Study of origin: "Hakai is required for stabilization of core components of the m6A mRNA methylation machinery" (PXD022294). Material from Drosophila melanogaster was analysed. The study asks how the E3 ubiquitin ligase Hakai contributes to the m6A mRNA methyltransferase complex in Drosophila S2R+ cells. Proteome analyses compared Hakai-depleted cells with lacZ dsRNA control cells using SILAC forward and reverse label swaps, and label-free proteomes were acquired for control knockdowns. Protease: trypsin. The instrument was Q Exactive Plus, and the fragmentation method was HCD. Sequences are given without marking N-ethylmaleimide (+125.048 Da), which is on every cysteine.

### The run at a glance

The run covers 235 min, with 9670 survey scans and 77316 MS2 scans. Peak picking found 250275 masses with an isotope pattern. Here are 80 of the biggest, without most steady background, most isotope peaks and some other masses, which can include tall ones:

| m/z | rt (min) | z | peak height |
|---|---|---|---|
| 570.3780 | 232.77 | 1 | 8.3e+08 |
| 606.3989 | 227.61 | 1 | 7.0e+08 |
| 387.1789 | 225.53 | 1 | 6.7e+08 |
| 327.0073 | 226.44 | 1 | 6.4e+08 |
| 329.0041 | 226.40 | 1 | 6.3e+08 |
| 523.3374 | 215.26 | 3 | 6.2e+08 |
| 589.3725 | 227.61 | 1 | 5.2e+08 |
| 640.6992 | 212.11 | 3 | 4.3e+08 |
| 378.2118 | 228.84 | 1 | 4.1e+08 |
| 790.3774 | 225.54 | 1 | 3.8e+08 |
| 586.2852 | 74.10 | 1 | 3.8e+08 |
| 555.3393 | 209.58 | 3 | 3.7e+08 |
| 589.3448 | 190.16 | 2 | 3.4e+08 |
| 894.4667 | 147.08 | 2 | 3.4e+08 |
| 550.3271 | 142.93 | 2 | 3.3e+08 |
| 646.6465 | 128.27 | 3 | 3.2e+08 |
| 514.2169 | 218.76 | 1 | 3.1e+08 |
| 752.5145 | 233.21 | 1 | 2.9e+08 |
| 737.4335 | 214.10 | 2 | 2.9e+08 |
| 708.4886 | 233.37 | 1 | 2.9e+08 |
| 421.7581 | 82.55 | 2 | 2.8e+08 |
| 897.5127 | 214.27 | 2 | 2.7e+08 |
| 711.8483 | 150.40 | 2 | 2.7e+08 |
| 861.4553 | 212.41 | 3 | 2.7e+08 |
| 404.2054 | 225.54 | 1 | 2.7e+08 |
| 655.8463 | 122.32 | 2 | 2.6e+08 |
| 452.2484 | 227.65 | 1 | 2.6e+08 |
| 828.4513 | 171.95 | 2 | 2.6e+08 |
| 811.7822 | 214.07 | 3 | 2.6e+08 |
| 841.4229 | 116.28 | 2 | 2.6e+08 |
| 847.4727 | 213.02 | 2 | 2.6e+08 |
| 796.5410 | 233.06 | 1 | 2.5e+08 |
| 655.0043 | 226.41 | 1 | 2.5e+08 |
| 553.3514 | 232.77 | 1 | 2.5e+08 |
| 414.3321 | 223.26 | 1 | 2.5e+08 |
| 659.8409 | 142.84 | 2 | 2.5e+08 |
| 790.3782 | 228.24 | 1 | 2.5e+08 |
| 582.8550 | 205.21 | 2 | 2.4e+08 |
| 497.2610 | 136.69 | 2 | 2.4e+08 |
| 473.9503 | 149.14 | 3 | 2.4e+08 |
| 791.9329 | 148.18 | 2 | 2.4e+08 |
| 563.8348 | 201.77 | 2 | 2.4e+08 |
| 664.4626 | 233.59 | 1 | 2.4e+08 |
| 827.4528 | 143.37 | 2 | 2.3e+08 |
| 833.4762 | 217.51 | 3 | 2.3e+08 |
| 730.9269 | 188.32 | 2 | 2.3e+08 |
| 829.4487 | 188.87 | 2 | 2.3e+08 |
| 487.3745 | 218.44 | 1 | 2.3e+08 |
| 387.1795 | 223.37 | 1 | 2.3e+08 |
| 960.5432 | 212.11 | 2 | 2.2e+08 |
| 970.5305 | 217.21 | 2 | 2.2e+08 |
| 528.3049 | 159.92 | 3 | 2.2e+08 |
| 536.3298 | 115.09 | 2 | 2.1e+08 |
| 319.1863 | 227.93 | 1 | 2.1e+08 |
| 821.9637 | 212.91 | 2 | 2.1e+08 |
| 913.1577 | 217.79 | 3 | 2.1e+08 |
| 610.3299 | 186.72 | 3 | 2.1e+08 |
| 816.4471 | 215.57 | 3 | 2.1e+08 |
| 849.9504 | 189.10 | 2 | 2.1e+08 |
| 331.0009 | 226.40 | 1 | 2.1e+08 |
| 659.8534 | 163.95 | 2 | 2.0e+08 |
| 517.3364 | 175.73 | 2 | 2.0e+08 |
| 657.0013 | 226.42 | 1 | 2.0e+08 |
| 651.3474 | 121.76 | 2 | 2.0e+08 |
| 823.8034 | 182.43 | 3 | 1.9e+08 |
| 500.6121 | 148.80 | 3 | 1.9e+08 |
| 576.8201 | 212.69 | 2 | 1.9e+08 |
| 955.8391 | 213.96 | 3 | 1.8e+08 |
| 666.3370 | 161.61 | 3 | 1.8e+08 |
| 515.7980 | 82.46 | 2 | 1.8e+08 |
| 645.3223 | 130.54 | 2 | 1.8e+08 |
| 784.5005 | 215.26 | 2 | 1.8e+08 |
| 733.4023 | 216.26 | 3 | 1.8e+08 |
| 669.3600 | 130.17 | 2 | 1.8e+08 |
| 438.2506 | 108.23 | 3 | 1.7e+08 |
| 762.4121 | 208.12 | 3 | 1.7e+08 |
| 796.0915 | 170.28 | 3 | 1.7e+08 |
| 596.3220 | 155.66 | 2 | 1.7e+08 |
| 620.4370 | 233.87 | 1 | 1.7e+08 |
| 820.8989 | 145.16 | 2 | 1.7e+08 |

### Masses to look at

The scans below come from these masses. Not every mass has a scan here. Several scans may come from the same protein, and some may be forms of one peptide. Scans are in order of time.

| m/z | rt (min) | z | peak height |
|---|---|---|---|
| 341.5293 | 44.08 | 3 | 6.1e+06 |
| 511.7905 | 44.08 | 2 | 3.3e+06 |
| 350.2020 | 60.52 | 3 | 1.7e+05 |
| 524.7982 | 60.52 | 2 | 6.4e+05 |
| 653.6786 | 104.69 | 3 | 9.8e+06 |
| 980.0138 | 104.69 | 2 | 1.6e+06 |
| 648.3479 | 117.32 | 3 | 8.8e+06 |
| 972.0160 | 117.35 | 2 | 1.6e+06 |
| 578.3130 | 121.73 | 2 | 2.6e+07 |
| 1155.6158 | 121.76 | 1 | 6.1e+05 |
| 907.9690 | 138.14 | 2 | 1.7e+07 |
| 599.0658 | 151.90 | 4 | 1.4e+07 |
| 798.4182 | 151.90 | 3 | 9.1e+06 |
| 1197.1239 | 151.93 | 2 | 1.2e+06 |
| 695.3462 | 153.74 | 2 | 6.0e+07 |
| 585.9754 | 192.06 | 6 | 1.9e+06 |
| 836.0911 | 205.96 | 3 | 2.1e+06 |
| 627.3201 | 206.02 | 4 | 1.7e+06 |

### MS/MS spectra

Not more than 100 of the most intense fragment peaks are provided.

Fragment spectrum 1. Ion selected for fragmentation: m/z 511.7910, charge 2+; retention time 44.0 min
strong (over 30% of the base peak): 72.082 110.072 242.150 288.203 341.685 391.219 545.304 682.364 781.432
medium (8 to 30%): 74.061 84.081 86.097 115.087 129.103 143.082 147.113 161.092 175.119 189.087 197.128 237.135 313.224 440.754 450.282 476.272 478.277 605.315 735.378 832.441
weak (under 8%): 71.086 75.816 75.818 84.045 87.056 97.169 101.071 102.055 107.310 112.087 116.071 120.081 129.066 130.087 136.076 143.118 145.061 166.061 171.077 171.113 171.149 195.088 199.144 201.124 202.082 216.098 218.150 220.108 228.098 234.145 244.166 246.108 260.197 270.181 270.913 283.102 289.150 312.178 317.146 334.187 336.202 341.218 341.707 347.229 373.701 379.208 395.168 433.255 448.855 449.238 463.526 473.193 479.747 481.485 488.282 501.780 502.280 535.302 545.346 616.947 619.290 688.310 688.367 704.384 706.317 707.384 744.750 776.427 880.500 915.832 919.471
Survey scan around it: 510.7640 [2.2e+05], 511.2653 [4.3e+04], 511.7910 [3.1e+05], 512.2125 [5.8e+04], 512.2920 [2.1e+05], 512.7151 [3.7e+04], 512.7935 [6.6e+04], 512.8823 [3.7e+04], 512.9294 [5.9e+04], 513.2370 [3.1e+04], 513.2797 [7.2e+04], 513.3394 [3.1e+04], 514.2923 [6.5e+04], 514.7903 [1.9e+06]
Interpreted peaks: imm(V) 72.082, imm(E-H2O) 84.045, imm(L/I) 86.097, internal GA-CO 101.071, imm(E) 102.055, imm(H) 110.072, imm(R-NH3) 112.087, a2 115.087, internal GA 129.066, b2 143.082, internal AV-CO 143.118, internal AV 171.113, internal VV-CO 171.149, y1 175.119, internal HG 195.088, internal VV 199.144, internal VH 237.135, b3 242.150, internal AVV 270.181, y2 288.203, a4 313.224, internal VVH 336.202, b4 341.218, y6++ 341.685, y7++ 391.219, internal HGAE 395.168, y8++ 440.754, a5 450.282, y9++ 476.272, b5 478.277, y4 488.282, b6 535.302, y5 545.304, y6 682.364, a8 707.384, b8 735.378, y7 781.432, y8 880.500
Peptide call: AAVVHGAELR [99%]
From: Sodium/potassium-transporting ATPase subunit alpha (Atpalpha, P13607)
Probable second peptide in the scan: TSGAVEEISK [z=2] - y1 147.113, b2 189.087, y2 234.145, b3 246.108, b4 317.146, y3 347.229, y5 605.315, y6 704.384, y8 832.441, y9 919.471

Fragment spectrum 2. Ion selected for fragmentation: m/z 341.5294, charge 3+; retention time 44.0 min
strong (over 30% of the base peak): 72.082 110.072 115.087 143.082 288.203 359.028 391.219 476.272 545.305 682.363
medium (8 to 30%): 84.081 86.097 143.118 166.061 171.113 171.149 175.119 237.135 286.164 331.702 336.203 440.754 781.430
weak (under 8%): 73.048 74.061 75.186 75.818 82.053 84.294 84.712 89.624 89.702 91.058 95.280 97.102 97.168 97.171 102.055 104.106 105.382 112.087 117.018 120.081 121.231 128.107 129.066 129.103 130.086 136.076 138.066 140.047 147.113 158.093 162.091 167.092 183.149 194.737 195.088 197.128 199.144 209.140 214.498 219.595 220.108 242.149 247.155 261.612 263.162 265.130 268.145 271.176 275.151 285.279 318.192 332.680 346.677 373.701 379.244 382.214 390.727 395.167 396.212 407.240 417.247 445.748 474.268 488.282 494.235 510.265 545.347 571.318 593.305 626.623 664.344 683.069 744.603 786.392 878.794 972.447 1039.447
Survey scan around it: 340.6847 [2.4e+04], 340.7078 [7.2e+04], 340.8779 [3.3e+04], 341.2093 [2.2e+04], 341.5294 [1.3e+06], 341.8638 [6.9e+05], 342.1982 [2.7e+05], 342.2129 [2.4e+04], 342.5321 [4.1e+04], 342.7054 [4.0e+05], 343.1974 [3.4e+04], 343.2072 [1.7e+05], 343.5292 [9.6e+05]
The same neutral mass as scan 1, at another charge and at about the same time. The peaks in common include scan 1's y2, y4, y5, y6, y7, y7++, y8++ and y9++.
Interpreted peaks: imm(V) 72.082, imm(L/I) 86.097, imm(E) 102.055, imm(H) 110.072, imm(R-NH3) 112.087, a2 115.087, internal GA 129.066, b2 143.082, internal AV-CO 143.118, y1-NH3 158.093, internal HG-CO 167.092, internal AV 171.113, internal VV-CO 171.149, y1 175.119, internal HG 195.088, internal VV 199.144, internal VH-CO 209.140, internal VH 237.135, b3 242.149, y2-NH3 271.176, y2 288.203, y6-H2O++ 332.680, internal VVH 336.203, y7-H2O++ 382.214, y7++ 391.219, internal HGAE 395.167, internal AVVH 407.240, y3 417.247, y8++ 440.754, y9++ 476.272, y4 488.282, y5 545.305, y6 682.363, y7 781.430
Peptide call: AAVVHGAELR [99%]
From: Sodium/potassium-transporting ATPase subunit alpha (Atpalpha, P13607)

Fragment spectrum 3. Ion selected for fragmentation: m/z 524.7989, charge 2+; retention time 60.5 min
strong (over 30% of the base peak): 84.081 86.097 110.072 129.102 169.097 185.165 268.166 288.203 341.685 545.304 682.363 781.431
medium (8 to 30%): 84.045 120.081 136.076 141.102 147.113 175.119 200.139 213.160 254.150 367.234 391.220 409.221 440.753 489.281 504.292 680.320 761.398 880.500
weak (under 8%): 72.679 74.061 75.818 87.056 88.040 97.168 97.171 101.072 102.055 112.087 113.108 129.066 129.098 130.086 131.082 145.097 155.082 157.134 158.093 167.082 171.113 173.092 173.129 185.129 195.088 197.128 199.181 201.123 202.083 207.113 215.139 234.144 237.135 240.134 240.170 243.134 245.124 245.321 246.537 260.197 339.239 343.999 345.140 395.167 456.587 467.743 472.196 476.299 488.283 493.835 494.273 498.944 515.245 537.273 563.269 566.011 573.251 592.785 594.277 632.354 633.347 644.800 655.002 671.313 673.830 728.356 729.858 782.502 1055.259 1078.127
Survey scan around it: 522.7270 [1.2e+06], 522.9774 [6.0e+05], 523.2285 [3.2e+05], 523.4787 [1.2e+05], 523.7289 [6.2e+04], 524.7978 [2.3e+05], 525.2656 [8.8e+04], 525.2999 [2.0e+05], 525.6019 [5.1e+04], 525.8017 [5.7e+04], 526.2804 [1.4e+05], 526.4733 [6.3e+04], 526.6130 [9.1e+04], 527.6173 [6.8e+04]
Against scan 1, the neutral mass is about 26.02 Da heavier. Shared peaks include scan 1's y4, y5, y6, y6++, y7, y7++, y8 and y8++. Shifted by that mass: scan 1's b2 to 169.097, b3 to 268.166, b4 to 367.234, b5 to 504.292, b8 to 761.398.
Interpreted peaks: imm(E-H2O) 84.045, imm(L/I) 86.097, internal GA-CO 101.072, imm(E) 102.055, imm(H) 110.072, imm(R-NH3) 112.087, internal GA 129.066, a2 141.102, y1-NH3 158.093, b2 169.097, internal AV 171.113, y1 175.119, internal HG 195.088, internal EL-CO 215.139, internal VH 237.135, a3 240.170, internal EL 243.134, b3 268.166, y2 288.203, a4 339.239, y6++ 341.685, b4 367.234, y7++ 391.220, internal HGAE 395.167, y8++ 440.753, a5 476.299, y4 488.283, b5 504.292, y5 545.304, b7 632.354, y6 682.363, b8 761.398, y7 781.431, y8 880.500
Peptide call: [+26.0157]-AAVVHGAELR [70%] or something else [30%]
From: Sodium/potassium-transporting ATPase subunit alpha (Atpalpha, P13607), if the peptide is right

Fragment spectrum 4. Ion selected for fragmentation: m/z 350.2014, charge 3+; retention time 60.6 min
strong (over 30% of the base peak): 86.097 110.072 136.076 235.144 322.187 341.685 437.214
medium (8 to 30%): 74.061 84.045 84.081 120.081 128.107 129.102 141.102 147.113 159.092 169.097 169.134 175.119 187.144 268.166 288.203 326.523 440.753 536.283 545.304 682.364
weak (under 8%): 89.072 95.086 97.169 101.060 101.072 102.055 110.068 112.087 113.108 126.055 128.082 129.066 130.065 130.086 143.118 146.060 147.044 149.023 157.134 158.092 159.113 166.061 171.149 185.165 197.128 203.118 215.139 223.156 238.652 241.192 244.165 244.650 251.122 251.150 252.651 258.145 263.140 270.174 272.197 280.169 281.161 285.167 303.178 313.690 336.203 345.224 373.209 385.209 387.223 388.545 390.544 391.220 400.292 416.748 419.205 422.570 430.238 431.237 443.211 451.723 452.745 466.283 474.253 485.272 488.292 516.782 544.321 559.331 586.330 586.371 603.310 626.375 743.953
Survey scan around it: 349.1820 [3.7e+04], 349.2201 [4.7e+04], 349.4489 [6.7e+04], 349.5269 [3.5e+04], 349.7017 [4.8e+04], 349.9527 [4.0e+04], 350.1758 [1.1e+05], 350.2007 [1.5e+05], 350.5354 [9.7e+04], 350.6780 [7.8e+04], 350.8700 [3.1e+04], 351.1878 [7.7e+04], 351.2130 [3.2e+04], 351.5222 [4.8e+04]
Against scan 1, this peptide measures about 26.01 Da heavier. The peaks in common include that scan's y1, y2, y5, y6, y6++, y7++ and y8++. Moved by the same mass: scan 1's b2 to 169.097, b3 to 268.166.
Interpreted peaks: imm(E-H2O) 84.045, imm(L/I) 86.097, imm(E) 102.055, imm(H) 110.072, imm(R-NH3) 112.087, a2 141.102, y1-NH3 158.092, b2 169.097, y1 175.119, b5++ 252.651, b3 268.166, b6++ 281.161, y2 288.203, internal VVH 336.203, y6++ 341.685, y7++ 391.220, y8++ 440.753, y5 545.304, y6 682.364
Peptide call: [+26.0157]-AAVVHGAELR [75%] or something else [25%]
From: Sodium/potassium-transporting ATPase subunit alpha (Atpalpha, P13607), if the peptide is right

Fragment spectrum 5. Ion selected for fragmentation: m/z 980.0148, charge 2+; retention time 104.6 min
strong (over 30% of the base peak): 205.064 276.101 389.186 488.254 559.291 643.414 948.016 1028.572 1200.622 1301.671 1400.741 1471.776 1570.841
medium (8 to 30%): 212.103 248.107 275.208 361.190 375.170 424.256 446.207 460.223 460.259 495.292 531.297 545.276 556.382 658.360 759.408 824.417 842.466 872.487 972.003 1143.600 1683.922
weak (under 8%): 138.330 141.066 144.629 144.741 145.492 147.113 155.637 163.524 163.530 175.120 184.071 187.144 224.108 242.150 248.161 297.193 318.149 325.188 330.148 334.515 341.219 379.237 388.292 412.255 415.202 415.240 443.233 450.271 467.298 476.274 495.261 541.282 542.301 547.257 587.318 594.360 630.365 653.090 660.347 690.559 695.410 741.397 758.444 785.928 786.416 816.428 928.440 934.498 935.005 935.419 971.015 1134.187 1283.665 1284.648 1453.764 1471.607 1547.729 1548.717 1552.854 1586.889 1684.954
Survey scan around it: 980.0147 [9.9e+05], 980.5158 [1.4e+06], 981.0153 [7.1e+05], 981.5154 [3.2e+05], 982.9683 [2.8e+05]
Interpreted peaks: b2-CH4SO 141.066, y1 147.113, b2 205.064, b3-CH4SO 212.103, internal GAI 242.150, a3 248.107, y2 275.208, b3 276.101, b4-CH4SO 325.188, internal GAIV 341.219, a4 361.190, y3 388.292, b4 389.186, b5-CH4SO 424.256, a5 460.259, b5 488.254, b6-CH4SO 495.292, a6 531.297, b6-H2O 541.282, y5 556.382, b6 559.291, b7-CH4SO 594.360, a7 630.365, y6 643.414, b7 658.360, b8-CH4SO 695.410, b8-H2O 741.397, y7 758.444, b8 759.408, y16++ 785.928, b9 816.428, y17++ 842.466, y8 872.487, prec-CH4SO++ 948.016, prec-H2O++ 971.015, y10 1028.572, y11 1143.600, y12 1200.622, y13-H2O 1283.665, y13-NH3 1284.648, y13 1301.671, y14 1400.741, y15-H2O 1453.764, y15 1471.776, y16 1570.841, y17 1683.922
Peptide call: M[+15.9949]GAIVAVTGDGVNDSPALKK [99%]
From: Sodium/potassium-transporting ATPase subunit alpha (Atpalpha, P13607)

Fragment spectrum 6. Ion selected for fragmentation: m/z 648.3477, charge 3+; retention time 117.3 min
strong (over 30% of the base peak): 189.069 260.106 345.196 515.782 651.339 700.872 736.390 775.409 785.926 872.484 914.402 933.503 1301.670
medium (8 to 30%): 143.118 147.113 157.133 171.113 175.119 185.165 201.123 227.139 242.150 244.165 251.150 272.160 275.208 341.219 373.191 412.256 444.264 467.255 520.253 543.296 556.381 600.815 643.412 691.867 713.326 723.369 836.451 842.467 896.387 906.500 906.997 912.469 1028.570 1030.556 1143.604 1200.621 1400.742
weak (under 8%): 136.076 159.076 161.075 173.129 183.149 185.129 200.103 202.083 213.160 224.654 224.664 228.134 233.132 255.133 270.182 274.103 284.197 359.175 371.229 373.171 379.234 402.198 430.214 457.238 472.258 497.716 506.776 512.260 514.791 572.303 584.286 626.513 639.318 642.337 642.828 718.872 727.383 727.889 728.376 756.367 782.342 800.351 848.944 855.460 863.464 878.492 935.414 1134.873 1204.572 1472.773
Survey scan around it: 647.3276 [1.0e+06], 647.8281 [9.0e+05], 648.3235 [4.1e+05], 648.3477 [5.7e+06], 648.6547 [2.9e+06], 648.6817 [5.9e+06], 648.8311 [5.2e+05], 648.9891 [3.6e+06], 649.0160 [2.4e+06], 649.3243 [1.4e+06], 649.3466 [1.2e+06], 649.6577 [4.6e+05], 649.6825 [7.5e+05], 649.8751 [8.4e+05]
Against scan 5, this peptide measures about 15.99 Da lighter. Shared peaks include scan 5's y8, y10, y11, y12, y13, y14, y16++ and y17++. Moved by the same mass: scan 5's b2 to 189.069, b3 to 260.106, b4 to 373.191, b5 to 472.258, b6 to 543.296.
Interpreted peaks: internal VA-CO 143.118, y1 147.113, internal AI-CO 157.133, internal TG 159.076, a2 161.075, internal VA 171.113, internal VT-CO 173.129, internal AI 185.129, internal IV-CO 185.165, b2 189.069, internal VT 201.123, internal IV 213.160, internal GAI 242.150, b3 260.106, y5-NH3++ 270.182, internal AVT 272.160, internal TGD 274.103, y2 275.208, internal AIV 284.197, internal GAIV 341.219, a4 345.196, internal VAVT 371.229, internal VTGD 373.171, b4 373.191, a5 444.264, b5 472.258, y10++ 514.791, b6 543.296, y5 556.381, y11++ 572.303, y12++ 600.815, prec-H2O+++ 642.337, y13-NH3++ 642.828, y6 643.412, y13++ 651.339, y14-H2O++ 691.867, y14++ 700.872, y15-H2O++ 727.383, y15-H2O++ isotope 727.889, y15++ 736.390, y16++ 785.926, y17++ 842.467, y8-NH3 855.460, y8 872.484, y19++ 906.500, y19++ isotope 906.997, y10 1028.570, y11 1143.604, y12 1200.621, y13 1301.670, y14 1400.742
Peptide call: MGAIVAVTGDGVNDSPALKK [99%]
From: Sodium/potassium-transporting ATPase subunit alpha (Atpalpha, P13607)

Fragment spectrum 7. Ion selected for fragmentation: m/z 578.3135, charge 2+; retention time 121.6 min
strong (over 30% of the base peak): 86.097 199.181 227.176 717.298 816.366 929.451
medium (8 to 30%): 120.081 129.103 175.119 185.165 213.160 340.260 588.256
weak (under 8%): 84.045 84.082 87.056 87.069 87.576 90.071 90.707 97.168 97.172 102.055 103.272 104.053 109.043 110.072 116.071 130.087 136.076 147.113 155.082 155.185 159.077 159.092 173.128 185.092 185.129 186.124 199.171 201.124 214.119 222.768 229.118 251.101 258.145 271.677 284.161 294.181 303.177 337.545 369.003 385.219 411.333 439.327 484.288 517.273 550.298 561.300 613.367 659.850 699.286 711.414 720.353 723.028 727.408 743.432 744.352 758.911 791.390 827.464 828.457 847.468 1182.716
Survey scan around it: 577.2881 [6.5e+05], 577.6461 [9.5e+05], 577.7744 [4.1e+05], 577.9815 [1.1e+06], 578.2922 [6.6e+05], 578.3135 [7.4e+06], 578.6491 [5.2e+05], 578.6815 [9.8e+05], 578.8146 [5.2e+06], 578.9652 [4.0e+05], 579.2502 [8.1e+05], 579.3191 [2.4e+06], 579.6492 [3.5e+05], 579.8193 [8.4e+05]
Interpreted peaks: imm(E-H2O) 84.045, imm(L/I) 86.097, imm(E) 102.055, y1 175.119, internal IV-CO 185.165, a2 199.181, internal VE-CO 201.124, internal IV 213.160, b2 227.176, internal VE 229.118, y2 303.177, b3 340.260, a4 411.333, b4 439.327, y4 588.256, y5-H2O 699.286, y5 717.298, y6 816.366, y7 929.451
Peptide call: LIIVEGCQR [99%]
From: Sodium/potassium-transporting ATPase subunit alpha (Atpalpha, P13607)

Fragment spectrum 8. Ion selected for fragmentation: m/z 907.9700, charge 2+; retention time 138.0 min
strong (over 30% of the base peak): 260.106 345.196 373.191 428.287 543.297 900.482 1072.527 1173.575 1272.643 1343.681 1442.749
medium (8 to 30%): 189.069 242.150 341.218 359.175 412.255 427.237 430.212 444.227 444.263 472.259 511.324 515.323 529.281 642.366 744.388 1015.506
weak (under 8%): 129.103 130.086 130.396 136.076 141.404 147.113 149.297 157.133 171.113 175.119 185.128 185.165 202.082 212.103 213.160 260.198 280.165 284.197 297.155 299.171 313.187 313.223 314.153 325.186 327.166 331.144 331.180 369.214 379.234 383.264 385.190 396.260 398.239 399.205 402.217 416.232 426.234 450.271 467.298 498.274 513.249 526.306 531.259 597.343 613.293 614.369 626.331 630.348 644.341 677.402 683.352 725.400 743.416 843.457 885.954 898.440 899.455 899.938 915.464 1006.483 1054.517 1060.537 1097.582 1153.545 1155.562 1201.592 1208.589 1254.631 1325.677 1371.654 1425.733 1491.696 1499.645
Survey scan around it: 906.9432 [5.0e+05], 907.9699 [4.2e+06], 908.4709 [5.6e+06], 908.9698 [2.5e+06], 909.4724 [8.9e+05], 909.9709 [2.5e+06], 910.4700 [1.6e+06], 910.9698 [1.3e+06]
Compared with scan 6, this peptide measures about 128.10 Da lighter. The peaks in common include scan 6's b2, b3, b4, b5, b6 and y1. Shifted by that mass: that scan's y5 to 428.287 (y4 here), y6 to 515.323 (y5 here), y8 to 744.388 (y7 here), y10 to 900.482 (y9 here), y11 to 1015.506 (y10 here).
Interpreted peaks: y1-H2O 129.103, y1-NH3 130.086, y1 147.113, internal AI-CO 157.133, internal VA 171.113, internal AI 185.128, internal IV-CO 185.165, b2 189.069, internal IV 213.160, internal GAI 242.150, b3 260.106, y2 260.198, internal AIV 284.197, y3-H2O 313.223, internal GAIV 341.218, a4 345.196, internal SPAL 369.214, b4 373.191, internal IVAV 383.264, y4 428.287, a5 444.263, b5 472.259, y5 515.323, b6 543.297, a7 614.369, y6 630.348, b7 642.366, b8-H2O 725.400, b8 743.416, y7 744.388, y8 843.457, prec-NH3++ 899.455, y9 900.482, b10 915.464, y10 1015.506, y11-H2O 1054.517, y11 1072.527, y12-H2O 1155.562, y12 1173.575, y13-H2O 1254.631, y13 1272.643, y14-H2O 1325.677, y14 1343.681, y15-NH3 1425.733, y15 1442.749
Peptide call: MGAIVAVTGDGVNDSPALK [99%]
From: Sodium/potassium-transporting ATPase subunit alpha (Atpalpha, P13607)

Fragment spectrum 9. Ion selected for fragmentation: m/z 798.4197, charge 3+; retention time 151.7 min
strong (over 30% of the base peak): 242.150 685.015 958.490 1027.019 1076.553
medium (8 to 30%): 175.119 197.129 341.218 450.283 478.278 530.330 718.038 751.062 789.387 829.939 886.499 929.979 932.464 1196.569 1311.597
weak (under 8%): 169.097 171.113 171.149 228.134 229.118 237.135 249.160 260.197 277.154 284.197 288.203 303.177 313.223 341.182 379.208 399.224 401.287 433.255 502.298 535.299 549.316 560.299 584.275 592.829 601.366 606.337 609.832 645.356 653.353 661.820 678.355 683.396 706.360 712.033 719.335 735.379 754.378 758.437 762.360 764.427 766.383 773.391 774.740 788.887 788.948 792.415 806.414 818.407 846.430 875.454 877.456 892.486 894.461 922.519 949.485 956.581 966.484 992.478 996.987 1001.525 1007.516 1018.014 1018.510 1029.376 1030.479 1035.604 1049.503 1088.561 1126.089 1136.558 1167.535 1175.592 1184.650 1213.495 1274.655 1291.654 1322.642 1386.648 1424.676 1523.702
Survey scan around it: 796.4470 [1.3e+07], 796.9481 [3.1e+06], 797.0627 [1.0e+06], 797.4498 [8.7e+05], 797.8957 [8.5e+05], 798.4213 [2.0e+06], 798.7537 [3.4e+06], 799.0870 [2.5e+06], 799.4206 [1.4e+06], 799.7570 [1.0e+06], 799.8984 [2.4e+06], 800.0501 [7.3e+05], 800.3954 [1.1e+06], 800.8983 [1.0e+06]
Compared with scan 1, the neutral mass is about 1370.67 Da heavier. Recurring here: that scan's b3, b4, b5, b6, b8, y1 and y2. Moved by the same mass, divided by the ion's charge: scan 1's y6++ to 1027.019 (y18++ here), y7++ to 1076.553 (y19++ here), y8++ to 1126.089 (y20++ here).
Interpreted peaks: internal AV 171.113, y1 175.119, internal LD 229.118, internal VH 237.135, b3 242.150, y2 288.203, a4 313.223, b4 341.218, y3 401.287, a5 450.283, b5 478.278, y4 530.330, b6 535.299, b11++ 560.299, b7 606.337, b12++ 609.832, y5 645.356, b13++ 653.353, y19+++ 718.038, b8 735.379, y20+++ 751.062, b15++ 754.378, y6 758.437, y13++ 773.391, y21+++ 774.740, prec-H2O+++ 792.415, b16++ 818.407, y14++ 829.939, y7 886.499, y15++ 894.461, y16++ 929.979, b18++ 932.464, y17-H2O++ 949.485, y17++ 958.490, b19++ 996.987, y8 1001.525, y18-H2O++ 1018.014, y18-NH3++ 1018.510, y18++ 1027.019, y19++ 1076.553, y9 1088.561, y20++ 1126.089, y10 1175.592, y11 1274.655
Peptide call: AAVVHGAELRDVSSDQLDEILR [99%]
From: Sodium/potassium-transporting ATPase subunit alpha (Atpalpha, P13607)

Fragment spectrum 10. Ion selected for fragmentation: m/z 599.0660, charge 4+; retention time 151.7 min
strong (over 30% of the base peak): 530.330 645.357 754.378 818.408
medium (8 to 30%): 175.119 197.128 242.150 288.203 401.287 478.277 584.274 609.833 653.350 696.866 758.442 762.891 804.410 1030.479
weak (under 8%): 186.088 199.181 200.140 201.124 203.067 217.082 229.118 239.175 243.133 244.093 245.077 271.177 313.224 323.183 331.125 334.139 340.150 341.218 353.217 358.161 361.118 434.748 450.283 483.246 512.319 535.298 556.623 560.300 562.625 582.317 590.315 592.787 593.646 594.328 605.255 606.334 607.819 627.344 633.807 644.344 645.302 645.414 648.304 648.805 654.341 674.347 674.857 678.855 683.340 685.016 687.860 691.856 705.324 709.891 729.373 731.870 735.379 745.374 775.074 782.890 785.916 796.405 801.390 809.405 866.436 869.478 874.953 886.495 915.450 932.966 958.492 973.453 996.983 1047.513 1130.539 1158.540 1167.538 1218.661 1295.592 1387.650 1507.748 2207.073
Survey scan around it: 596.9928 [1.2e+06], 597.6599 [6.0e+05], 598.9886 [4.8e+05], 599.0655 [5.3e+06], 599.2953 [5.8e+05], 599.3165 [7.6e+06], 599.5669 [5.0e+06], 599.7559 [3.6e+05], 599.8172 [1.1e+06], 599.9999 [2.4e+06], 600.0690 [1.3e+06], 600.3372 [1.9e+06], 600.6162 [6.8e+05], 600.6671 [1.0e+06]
The same neutral mass as scan 9, at another charge and at about the same time. The peaks in common include scan 9's y1, y2, y3, y4, y5, y6, y7 and y17++.
Interpreted peaks: y1 175.119, internal LD-CO 201.124, internal SD 203.067, internal DE-CO 217.082, internal LD 229.118, b3 242.150, internal EL 243.133, internal DQ 244.093, internal DE 245.077, y2-NH3 271.177, y2 288.203, a4 313.224, y5++ 323.183, internal SDQ 331.125, internal LDE-H2O 340.150, b4 341.218, internal LDE 358.161, y3 401.287, y7-H2O++ 434.748, a5 450.283, b5 478.277, y4-H2O 512.319, y4 530.330, b6 535.298, b11++ 560.300, b7 606.334, b12++ 609.833, y5-H2O 627.344, b13-H2O++ 644.344, y5 645.357, b13++ 653.350, y18+++ 685.016, b14-H2O++ 687.860, b14++ 696.866, b8 735.379, b15-H2O++ 745.374, b15++ 754.378, y6 758.442, b16-H2O++ 809.405, b16++ 818.408, b17-NH3++ 866.436, y7-NH3 869.478, b17++ 874.953, y7 886.495, y17++ 958.492, b19++ 996.983, b12 1218.661, b15 1507.748
Peptide call: AAVVHGAELRDVSSDQLDEILR [99%]
From: Sodium/potassium-transporting ATPase subunit alpha (Atpalpha, P13607)

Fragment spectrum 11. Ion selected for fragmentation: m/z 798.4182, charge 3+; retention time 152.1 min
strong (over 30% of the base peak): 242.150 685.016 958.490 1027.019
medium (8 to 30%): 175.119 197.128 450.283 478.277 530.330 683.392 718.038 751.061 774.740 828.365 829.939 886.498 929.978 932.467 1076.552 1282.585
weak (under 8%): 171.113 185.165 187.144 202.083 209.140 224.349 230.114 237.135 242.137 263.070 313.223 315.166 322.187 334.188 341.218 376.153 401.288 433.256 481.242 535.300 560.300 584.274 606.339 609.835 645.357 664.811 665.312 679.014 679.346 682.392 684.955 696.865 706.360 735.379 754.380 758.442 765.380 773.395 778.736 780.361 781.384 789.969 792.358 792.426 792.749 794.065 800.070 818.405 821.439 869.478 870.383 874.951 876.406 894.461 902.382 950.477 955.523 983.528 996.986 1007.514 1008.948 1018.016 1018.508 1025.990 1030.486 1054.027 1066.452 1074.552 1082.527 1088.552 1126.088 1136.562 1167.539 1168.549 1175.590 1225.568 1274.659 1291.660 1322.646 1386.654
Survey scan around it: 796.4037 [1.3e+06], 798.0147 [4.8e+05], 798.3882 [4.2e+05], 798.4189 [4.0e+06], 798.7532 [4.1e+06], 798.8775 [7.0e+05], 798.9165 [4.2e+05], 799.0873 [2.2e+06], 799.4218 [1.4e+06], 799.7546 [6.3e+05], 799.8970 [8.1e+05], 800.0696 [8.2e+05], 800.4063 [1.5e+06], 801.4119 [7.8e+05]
Same neutral mass as scan 10, in a different charge state and at about the same time. Recurring here: that scan's b19++, y1, y3, y4, y5, y6, y7 and y17++.
Interpreted peaks: internal AV 171.113, y1 175.119, internal VH-CO 209.140, internal VH 237.135, b3 242.150, a4 313.223, b4 341.218, y3 401.288, a5 450.283, b5 478.277, y4 530.330, b6 535.300, b11++ 560.300, b7 606.339, b12++ 609.835, y5 645.357, b14++ 696.865, y19+++ 718.038, b8 735.379, y20+++ 751.061, b15++ 754.380, y6 758.442, y13++ 773.395, y21+++ 774.740, prec-NH3+++ 792.749, b16++ 818.405, y14++ 829.939, y7-NH3 869.478, b17++ 874.951, y7 886.498, y15++ 894.461, y16++ 929.978, b18++ 932.467, y17++ 958.490, b19++ 996.986, y18-H2O++ 1018.016, y18-NH3++ 1018.508, y18++ 1027.019, y19++ 1076.552, y9 1088.552, y20++ 1126.088, y10 1175.590, y11 1274.659
Peptide call: AAVVHGAELRDVSSDQLDEILR [99%]
From: Sodium/potassium-transporting ATPase subunit alpha (Atpalpha, P13607)

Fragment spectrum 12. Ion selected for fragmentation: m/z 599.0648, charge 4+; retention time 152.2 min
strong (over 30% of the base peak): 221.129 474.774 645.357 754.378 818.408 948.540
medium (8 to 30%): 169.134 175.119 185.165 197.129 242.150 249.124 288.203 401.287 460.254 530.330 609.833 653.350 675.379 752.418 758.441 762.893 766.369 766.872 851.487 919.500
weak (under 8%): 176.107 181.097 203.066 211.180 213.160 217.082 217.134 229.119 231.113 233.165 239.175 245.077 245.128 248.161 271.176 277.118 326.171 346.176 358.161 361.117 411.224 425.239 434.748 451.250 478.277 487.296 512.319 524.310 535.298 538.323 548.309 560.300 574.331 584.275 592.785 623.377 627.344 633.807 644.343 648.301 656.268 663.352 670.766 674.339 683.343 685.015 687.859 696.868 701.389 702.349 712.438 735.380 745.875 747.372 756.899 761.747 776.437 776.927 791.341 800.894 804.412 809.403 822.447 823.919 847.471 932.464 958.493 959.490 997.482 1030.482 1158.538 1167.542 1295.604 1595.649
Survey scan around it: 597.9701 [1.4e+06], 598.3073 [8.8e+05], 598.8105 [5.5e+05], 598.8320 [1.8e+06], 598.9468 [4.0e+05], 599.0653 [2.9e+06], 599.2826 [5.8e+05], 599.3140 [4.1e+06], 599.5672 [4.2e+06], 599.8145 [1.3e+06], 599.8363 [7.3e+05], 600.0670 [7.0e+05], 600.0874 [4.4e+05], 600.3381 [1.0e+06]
Same neutral mass as scan 11, at another charge and at about the same time. Recurring here: that scan's b16++, b18++, y1, y3, y4, y5, y6 and y17++.
Interpreted peaks: y1 175.119, b3 242.150, y2-NH3 271.176, y2 288.203, internal LDE 358.161, y3 401.287, y7-H2O++ 434.748, b5 478.277, y4-H2O 512.319, y4 530.330, b6 535.298, b11++ 560.300, b12++ 609.833, y5-H2O 627.344, b13-H2O++ 644.343, y5 645.357, b13++ 653.350, y18+++ 685.015, b14-H2O++ 687.859, b14++ 696.868, b8 735.380, b15++ 754.378, y6 758.441, b16-H2O++ 809.403, b16++ 818.408, b18++ 932.464, y17++ 958.493
Peptide call: AAVVHGAELRDVSSDQLDEILR [99%]
From: Sodium/potassium-transporting ATPase subunit alpha (Atpalpha, P13607)
Probable second peptide in the scan: TFPVEVLYTK [z=2] - y2 248.161, b2 249.124, b3 346.176, y3 411.224, y4 524.310, y5 623.377, y6 752.418, y7 851.487, y8 948.540

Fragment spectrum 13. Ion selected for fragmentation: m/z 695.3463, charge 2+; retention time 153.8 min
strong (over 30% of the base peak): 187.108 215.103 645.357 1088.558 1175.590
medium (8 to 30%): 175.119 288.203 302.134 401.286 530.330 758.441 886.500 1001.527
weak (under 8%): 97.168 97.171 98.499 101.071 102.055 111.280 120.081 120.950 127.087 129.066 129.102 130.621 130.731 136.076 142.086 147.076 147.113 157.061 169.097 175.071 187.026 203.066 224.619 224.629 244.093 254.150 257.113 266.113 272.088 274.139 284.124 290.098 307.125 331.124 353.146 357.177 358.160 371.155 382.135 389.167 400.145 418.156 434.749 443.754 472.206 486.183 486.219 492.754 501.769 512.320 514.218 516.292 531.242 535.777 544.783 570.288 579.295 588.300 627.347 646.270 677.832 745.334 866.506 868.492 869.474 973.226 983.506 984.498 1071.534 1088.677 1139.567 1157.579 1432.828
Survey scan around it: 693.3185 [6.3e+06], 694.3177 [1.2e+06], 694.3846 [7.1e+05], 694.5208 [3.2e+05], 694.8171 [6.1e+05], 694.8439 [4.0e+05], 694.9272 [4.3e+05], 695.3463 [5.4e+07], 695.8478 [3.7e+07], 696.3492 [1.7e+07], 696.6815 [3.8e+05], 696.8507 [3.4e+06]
Relative to scan 12, the neutral mass is about 1003.55 Da lighter. Recurring here: scan 12's y1, y2, y3, y4, y5 and y6.
Interpreted peaks: imm(Q) 101.071, imm(E) 102.055, internal SS-CO 147.076, internal SS-H2O 157.061, internal SS 175.071, y1 175.119, a2 187.108, internal SD 203.066, b2 215.103, internal DQ 244.093, internal SSD-H2O 272.088, a3 274.139, b3-H2O 284.124, y2 288.203, internal SSD 290.098, b3 302.134, internal SDQ 331.124, internal DQL 357.177, internal LDE 358.160, b4-H2O 371.155, b4 389.167, y3 401.286, internal SSDQ 418.156, y7-H2O++ 434.749, y7++ 443.754, internal DQLD 472.206, b5-H2O 486.183, internal QLDE 486.219, y8-NH3++ 492.754, y4-H2O 512.320, y4 530.330, y9-H2O++ 535.777, y9++ 544.783, y10-H2O++ 579.295, y10++ 588.300, y5-H2O 627.347, y5 645.357, b7 745.334, y6 758.441, y7-H2O 868.492, y7-NH3 869.474, y7 886.500, y8-NH3 984.498, y8 1001.527, y9-NH3 1071.534, y9 1088.558, y10-H2O 1157.579, y10 1175.590
Peptide call: DVSSDQLDEILR [99%]
From: Sodium/potassium-transporting ATPase subunit alpha (Atpalpha, P13607)

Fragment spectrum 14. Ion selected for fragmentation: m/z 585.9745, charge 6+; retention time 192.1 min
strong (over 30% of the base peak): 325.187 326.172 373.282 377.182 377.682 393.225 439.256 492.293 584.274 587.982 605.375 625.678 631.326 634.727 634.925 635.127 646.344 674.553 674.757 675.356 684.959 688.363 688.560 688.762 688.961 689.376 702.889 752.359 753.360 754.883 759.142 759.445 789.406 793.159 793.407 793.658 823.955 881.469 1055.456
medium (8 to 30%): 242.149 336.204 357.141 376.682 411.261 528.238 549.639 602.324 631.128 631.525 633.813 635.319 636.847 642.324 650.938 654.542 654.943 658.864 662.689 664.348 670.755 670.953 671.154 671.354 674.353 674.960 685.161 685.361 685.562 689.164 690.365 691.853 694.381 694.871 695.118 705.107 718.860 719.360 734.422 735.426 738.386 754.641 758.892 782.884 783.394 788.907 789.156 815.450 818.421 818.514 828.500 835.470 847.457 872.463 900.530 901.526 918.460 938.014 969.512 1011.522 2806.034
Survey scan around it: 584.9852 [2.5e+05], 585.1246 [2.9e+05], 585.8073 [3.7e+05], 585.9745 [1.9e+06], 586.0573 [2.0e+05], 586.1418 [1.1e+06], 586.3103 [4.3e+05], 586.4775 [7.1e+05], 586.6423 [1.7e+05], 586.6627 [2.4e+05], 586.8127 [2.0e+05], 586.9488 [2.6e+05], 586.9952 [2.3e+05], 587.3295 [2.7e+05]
Interpreted peaks: b3 242.149, internal VVH 336.204, y3 393.225, y4 492.293, y13+++ 549.639, y14+++ 587.982, y5 605.375, y15+++ 625.678, y10++ 646.344, b14-NH3++ 688.363, y11-NH3++ 694.381, y11++ 702.889, y6 734.422, y6 isotope 735.426, y12++ 759.445, y13-NH3++ 815.450, b16++ 818.421, y13++ 823.955, y7 835.470, y14-H2O++ 872.463, y14++ 881.469, y15++ 938.014, y26+++ 1011.522
Peptide call: AAVVHGAELRDVSSDQLDEILRYHTEIVFAR via the M+1 peak [90%]
From: Sodium/potassium-transporting ATPase subunit alpha (Atpalpha, P13607)

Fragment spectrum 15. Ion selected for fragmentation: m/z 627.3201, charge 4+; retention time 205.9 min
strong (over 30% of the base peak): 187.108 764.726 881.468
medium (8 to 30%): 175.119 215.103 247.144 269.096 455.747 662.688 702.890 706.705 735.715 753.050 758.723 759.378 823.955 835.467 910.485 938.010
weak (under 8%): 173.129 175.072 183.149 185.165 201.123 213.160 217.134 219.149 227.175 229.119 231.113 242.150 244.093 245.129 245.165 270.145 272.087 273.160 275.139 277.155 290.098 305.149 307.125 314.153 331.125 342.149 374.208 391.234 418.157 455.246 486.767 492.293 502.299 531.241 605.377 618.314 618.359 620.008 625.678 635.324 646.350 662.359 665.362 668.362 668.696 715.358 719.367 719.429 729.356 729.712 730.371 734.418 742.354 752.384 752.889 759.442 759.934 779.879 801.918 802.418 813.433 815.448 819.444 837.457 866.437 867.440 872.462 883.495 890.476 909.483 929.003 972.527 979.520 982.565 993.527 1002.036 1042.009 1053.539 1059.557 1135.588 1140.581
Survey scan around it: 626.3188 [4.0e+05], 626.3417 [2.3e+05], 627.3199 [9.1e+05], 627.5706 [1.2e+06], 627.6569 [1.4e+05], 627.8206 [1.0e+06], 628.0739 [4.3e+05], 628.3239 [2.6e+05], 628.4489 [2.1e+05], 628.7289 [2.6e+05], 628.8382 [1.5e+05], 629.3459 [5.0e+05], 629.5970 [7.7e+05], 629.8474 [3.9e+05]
Compared with scan 13, the neutral mass is about 1116.57 Da heavier. Recurring here: scan 13's b2 and y1. Moved by the same mass, divided by the ion's charge: that scan's y7++ to 1002.036 (y16++ here).
Interpreted peaks: internal SS 175.072, y1 175.119, internal IV-CO 185.165, a2 187.108, internal LD-CO 201.123, internal IV 213.160, b2 215.103, internal VF-CO 219.149, internal IL 227.175, internal LD 229.119, internal QL 242.150, internal DQ 244.093, internal VF 247.144, internal SSD-H2O 272.087, internal SSD 290.098, internal SDQ 331.125, internal SSDQ 418.157, y8++ 486.767, y4 492.293, y5 605.377, y15+++ 625.678, y10++ 646.350, y16+++ 668.362, y16+++ isotope 668.696, y11++ 702.890, y17+++ 706.705, y6 734.418, y18+++ 735.715, y19+++ 764.726, y13-NH3++ 815.448, y13++ 823.955, y7 835.467, y14-H2O++ 872.462, y14++ 881.468, y15-H2O++ 929.003, y15++ 938.010, y8 972.527, y16-NH3++ 993.527, y16++ 1002.036, y17++ 1059.557, y9 1135.588
Peptide call: DVSSDQLDEILRYHTEIVFAR [99%]
From: Sodium/potassium-transporting ATPase subunit alpha (Atpalpha, P13607)

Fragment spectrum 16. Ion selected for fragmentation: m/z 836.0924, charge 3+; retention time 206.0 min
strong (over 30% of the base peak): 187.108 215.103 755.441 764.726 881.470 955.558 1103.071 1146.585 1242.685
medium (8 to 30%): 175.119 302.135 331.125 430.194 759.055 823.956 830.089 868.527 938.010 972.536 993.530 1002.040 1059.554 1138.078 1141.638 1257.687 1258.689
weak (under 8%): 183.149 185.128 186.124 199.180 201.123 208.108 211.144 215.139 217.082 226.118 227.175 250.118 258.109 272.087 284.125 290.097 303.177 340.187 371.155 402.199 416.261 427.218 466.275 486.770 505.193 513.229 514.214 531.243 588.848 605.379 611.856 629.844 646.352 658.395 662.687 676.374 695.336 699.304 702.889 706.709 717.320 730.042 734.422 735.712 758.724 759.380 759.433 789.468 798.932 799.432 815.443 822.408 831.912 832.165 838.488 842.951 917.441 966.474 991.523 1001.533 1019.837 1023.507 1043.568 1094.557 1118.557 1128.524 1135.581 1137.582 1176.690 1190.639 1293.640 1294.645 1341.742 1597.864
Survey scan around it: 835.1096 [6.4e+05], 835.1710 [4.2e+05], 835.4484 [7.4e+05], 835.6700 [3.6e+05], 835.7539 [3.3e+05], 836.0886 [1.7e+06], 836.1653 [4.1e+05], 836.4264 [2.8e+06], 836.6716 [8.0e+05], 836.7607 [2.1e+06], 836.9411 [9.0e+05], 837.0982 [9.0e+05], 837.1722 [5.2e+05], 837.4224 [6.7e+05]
Same neutral mass as scan 15, in a different charge state and at about the same time. Recurring here: that scan's y11++, y13++, y14++, y15++, y16++, y17++, y18+++ and y19+++.
Interpreted peaks: y1 175.119, a2 187.108, internal IL-CO 199.180, b2 215.103, internal IL 227.175, internal SSD-H2O 272.087, b3-H2O 284.125, internal SSD 290.097, b3 302.135, internal SDQ 331.125, b4-H2O 371.155, y8++ 486.770, y5 605.379, y10++ 646.352, y11++ 702.889, y6 734.422, y18+++ 735.712, y12++ 759.433, y19+++ 764.726, y13-NH3++ 815.443, y13++ 823.956, prec-H2O+++ 830.089, y14++ 881.470, y15++ 938.010, y8 972.536, y16-NH3++ 993.530, y16++ 1002.040, y17++ 1059.554, y18-NH3++ 1094.557, y18++ 1103.071, y9-NH3 1118.557, y9 1135.581, y19-H2O++ 1137.582, y19-NH3++ 1138.078, y19++ 1146.585
Peptide call: DVSSDQLDEILRYHTEIVFAR [99%]
From: Sodium/potassium-transporting ATPase subunit alpha (Atpalpha, P13607)

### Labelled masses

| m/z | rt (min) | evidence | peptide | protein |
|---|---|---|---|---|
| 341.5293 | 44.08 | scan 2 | AAVVHGAELR | Atpalpha |
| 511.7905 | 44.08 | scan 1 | AAVVHGAELR | Atpalpha |
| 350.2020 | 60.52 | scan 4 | [+26.0157]-AAVVHGAELR (uncertain) | Atpalpha, if the peptide is right |
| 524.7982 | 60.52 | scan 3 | [+26.0157]-AAVVHGAELR (uncertain) | Atpalpha, if the peptide is right |
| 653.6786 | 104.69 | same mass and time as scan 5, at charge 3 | M[+15.9949]GAIVAVTGDGVNDSPALKK | Atpalpha |
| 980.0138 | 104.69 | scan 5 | M[+15.9949]GAIVAVTGDGVNDSPALKK | Atpalpha |
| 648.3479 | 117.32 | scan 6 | MGAIVAVTGDGVNDSPALKK | Atpalpha |
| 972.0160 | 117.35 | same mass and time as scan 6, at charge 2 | MGAIVAVTGDGVNDSPALKK | Atpalpha |
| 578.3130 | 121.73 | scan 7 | LIIVEGCQR | Atpalpha |
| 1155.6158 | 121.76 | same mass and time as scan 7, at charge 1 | LIIVEGCQR | Atpalpha |
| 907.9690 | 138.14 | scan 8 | MGAIVAVTGDGVNDSPALK | Atpalpha |
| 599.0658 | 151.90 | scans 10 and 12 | AAVVHGAELRDVSSDQLDEILR | Atpalpha |
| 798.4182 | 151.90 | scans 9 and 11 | AAVVHGAELRDVSSDQLDEILR | Atpalpha |
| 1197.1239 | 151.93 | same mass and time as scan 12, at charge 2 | AAVVHGAELRDVSSDQLDEILR | Atpalpha |
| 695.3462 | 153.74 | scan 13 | DVSSDQLDEILR | Atpalpha |
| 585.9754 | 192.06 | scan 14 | AAVVHGAELRDVSSDQLDEILRYHTEIVFAR via the M+1 peak | Atpalpha |
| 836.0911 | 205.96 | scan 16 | DVSSDQLDEILRYHTEIVFAR | Atpalpha |
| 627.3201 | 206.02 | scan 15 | DVSSDQLDEILRYHTEIVFAR | Atpalpha |

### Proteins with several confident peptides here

- Scans 1, 2, 5, 6, 7, 8, 9, 10, 11, 12, 13, 14, 15 and 16: 8 peptides of Sodium/potassium-transporting ATPase subunit alpha (Atpalpha, P13607). These scans cover residues 680-710 and 717-745 of its 1041 residues. Scans 3 and 4 may belong here too.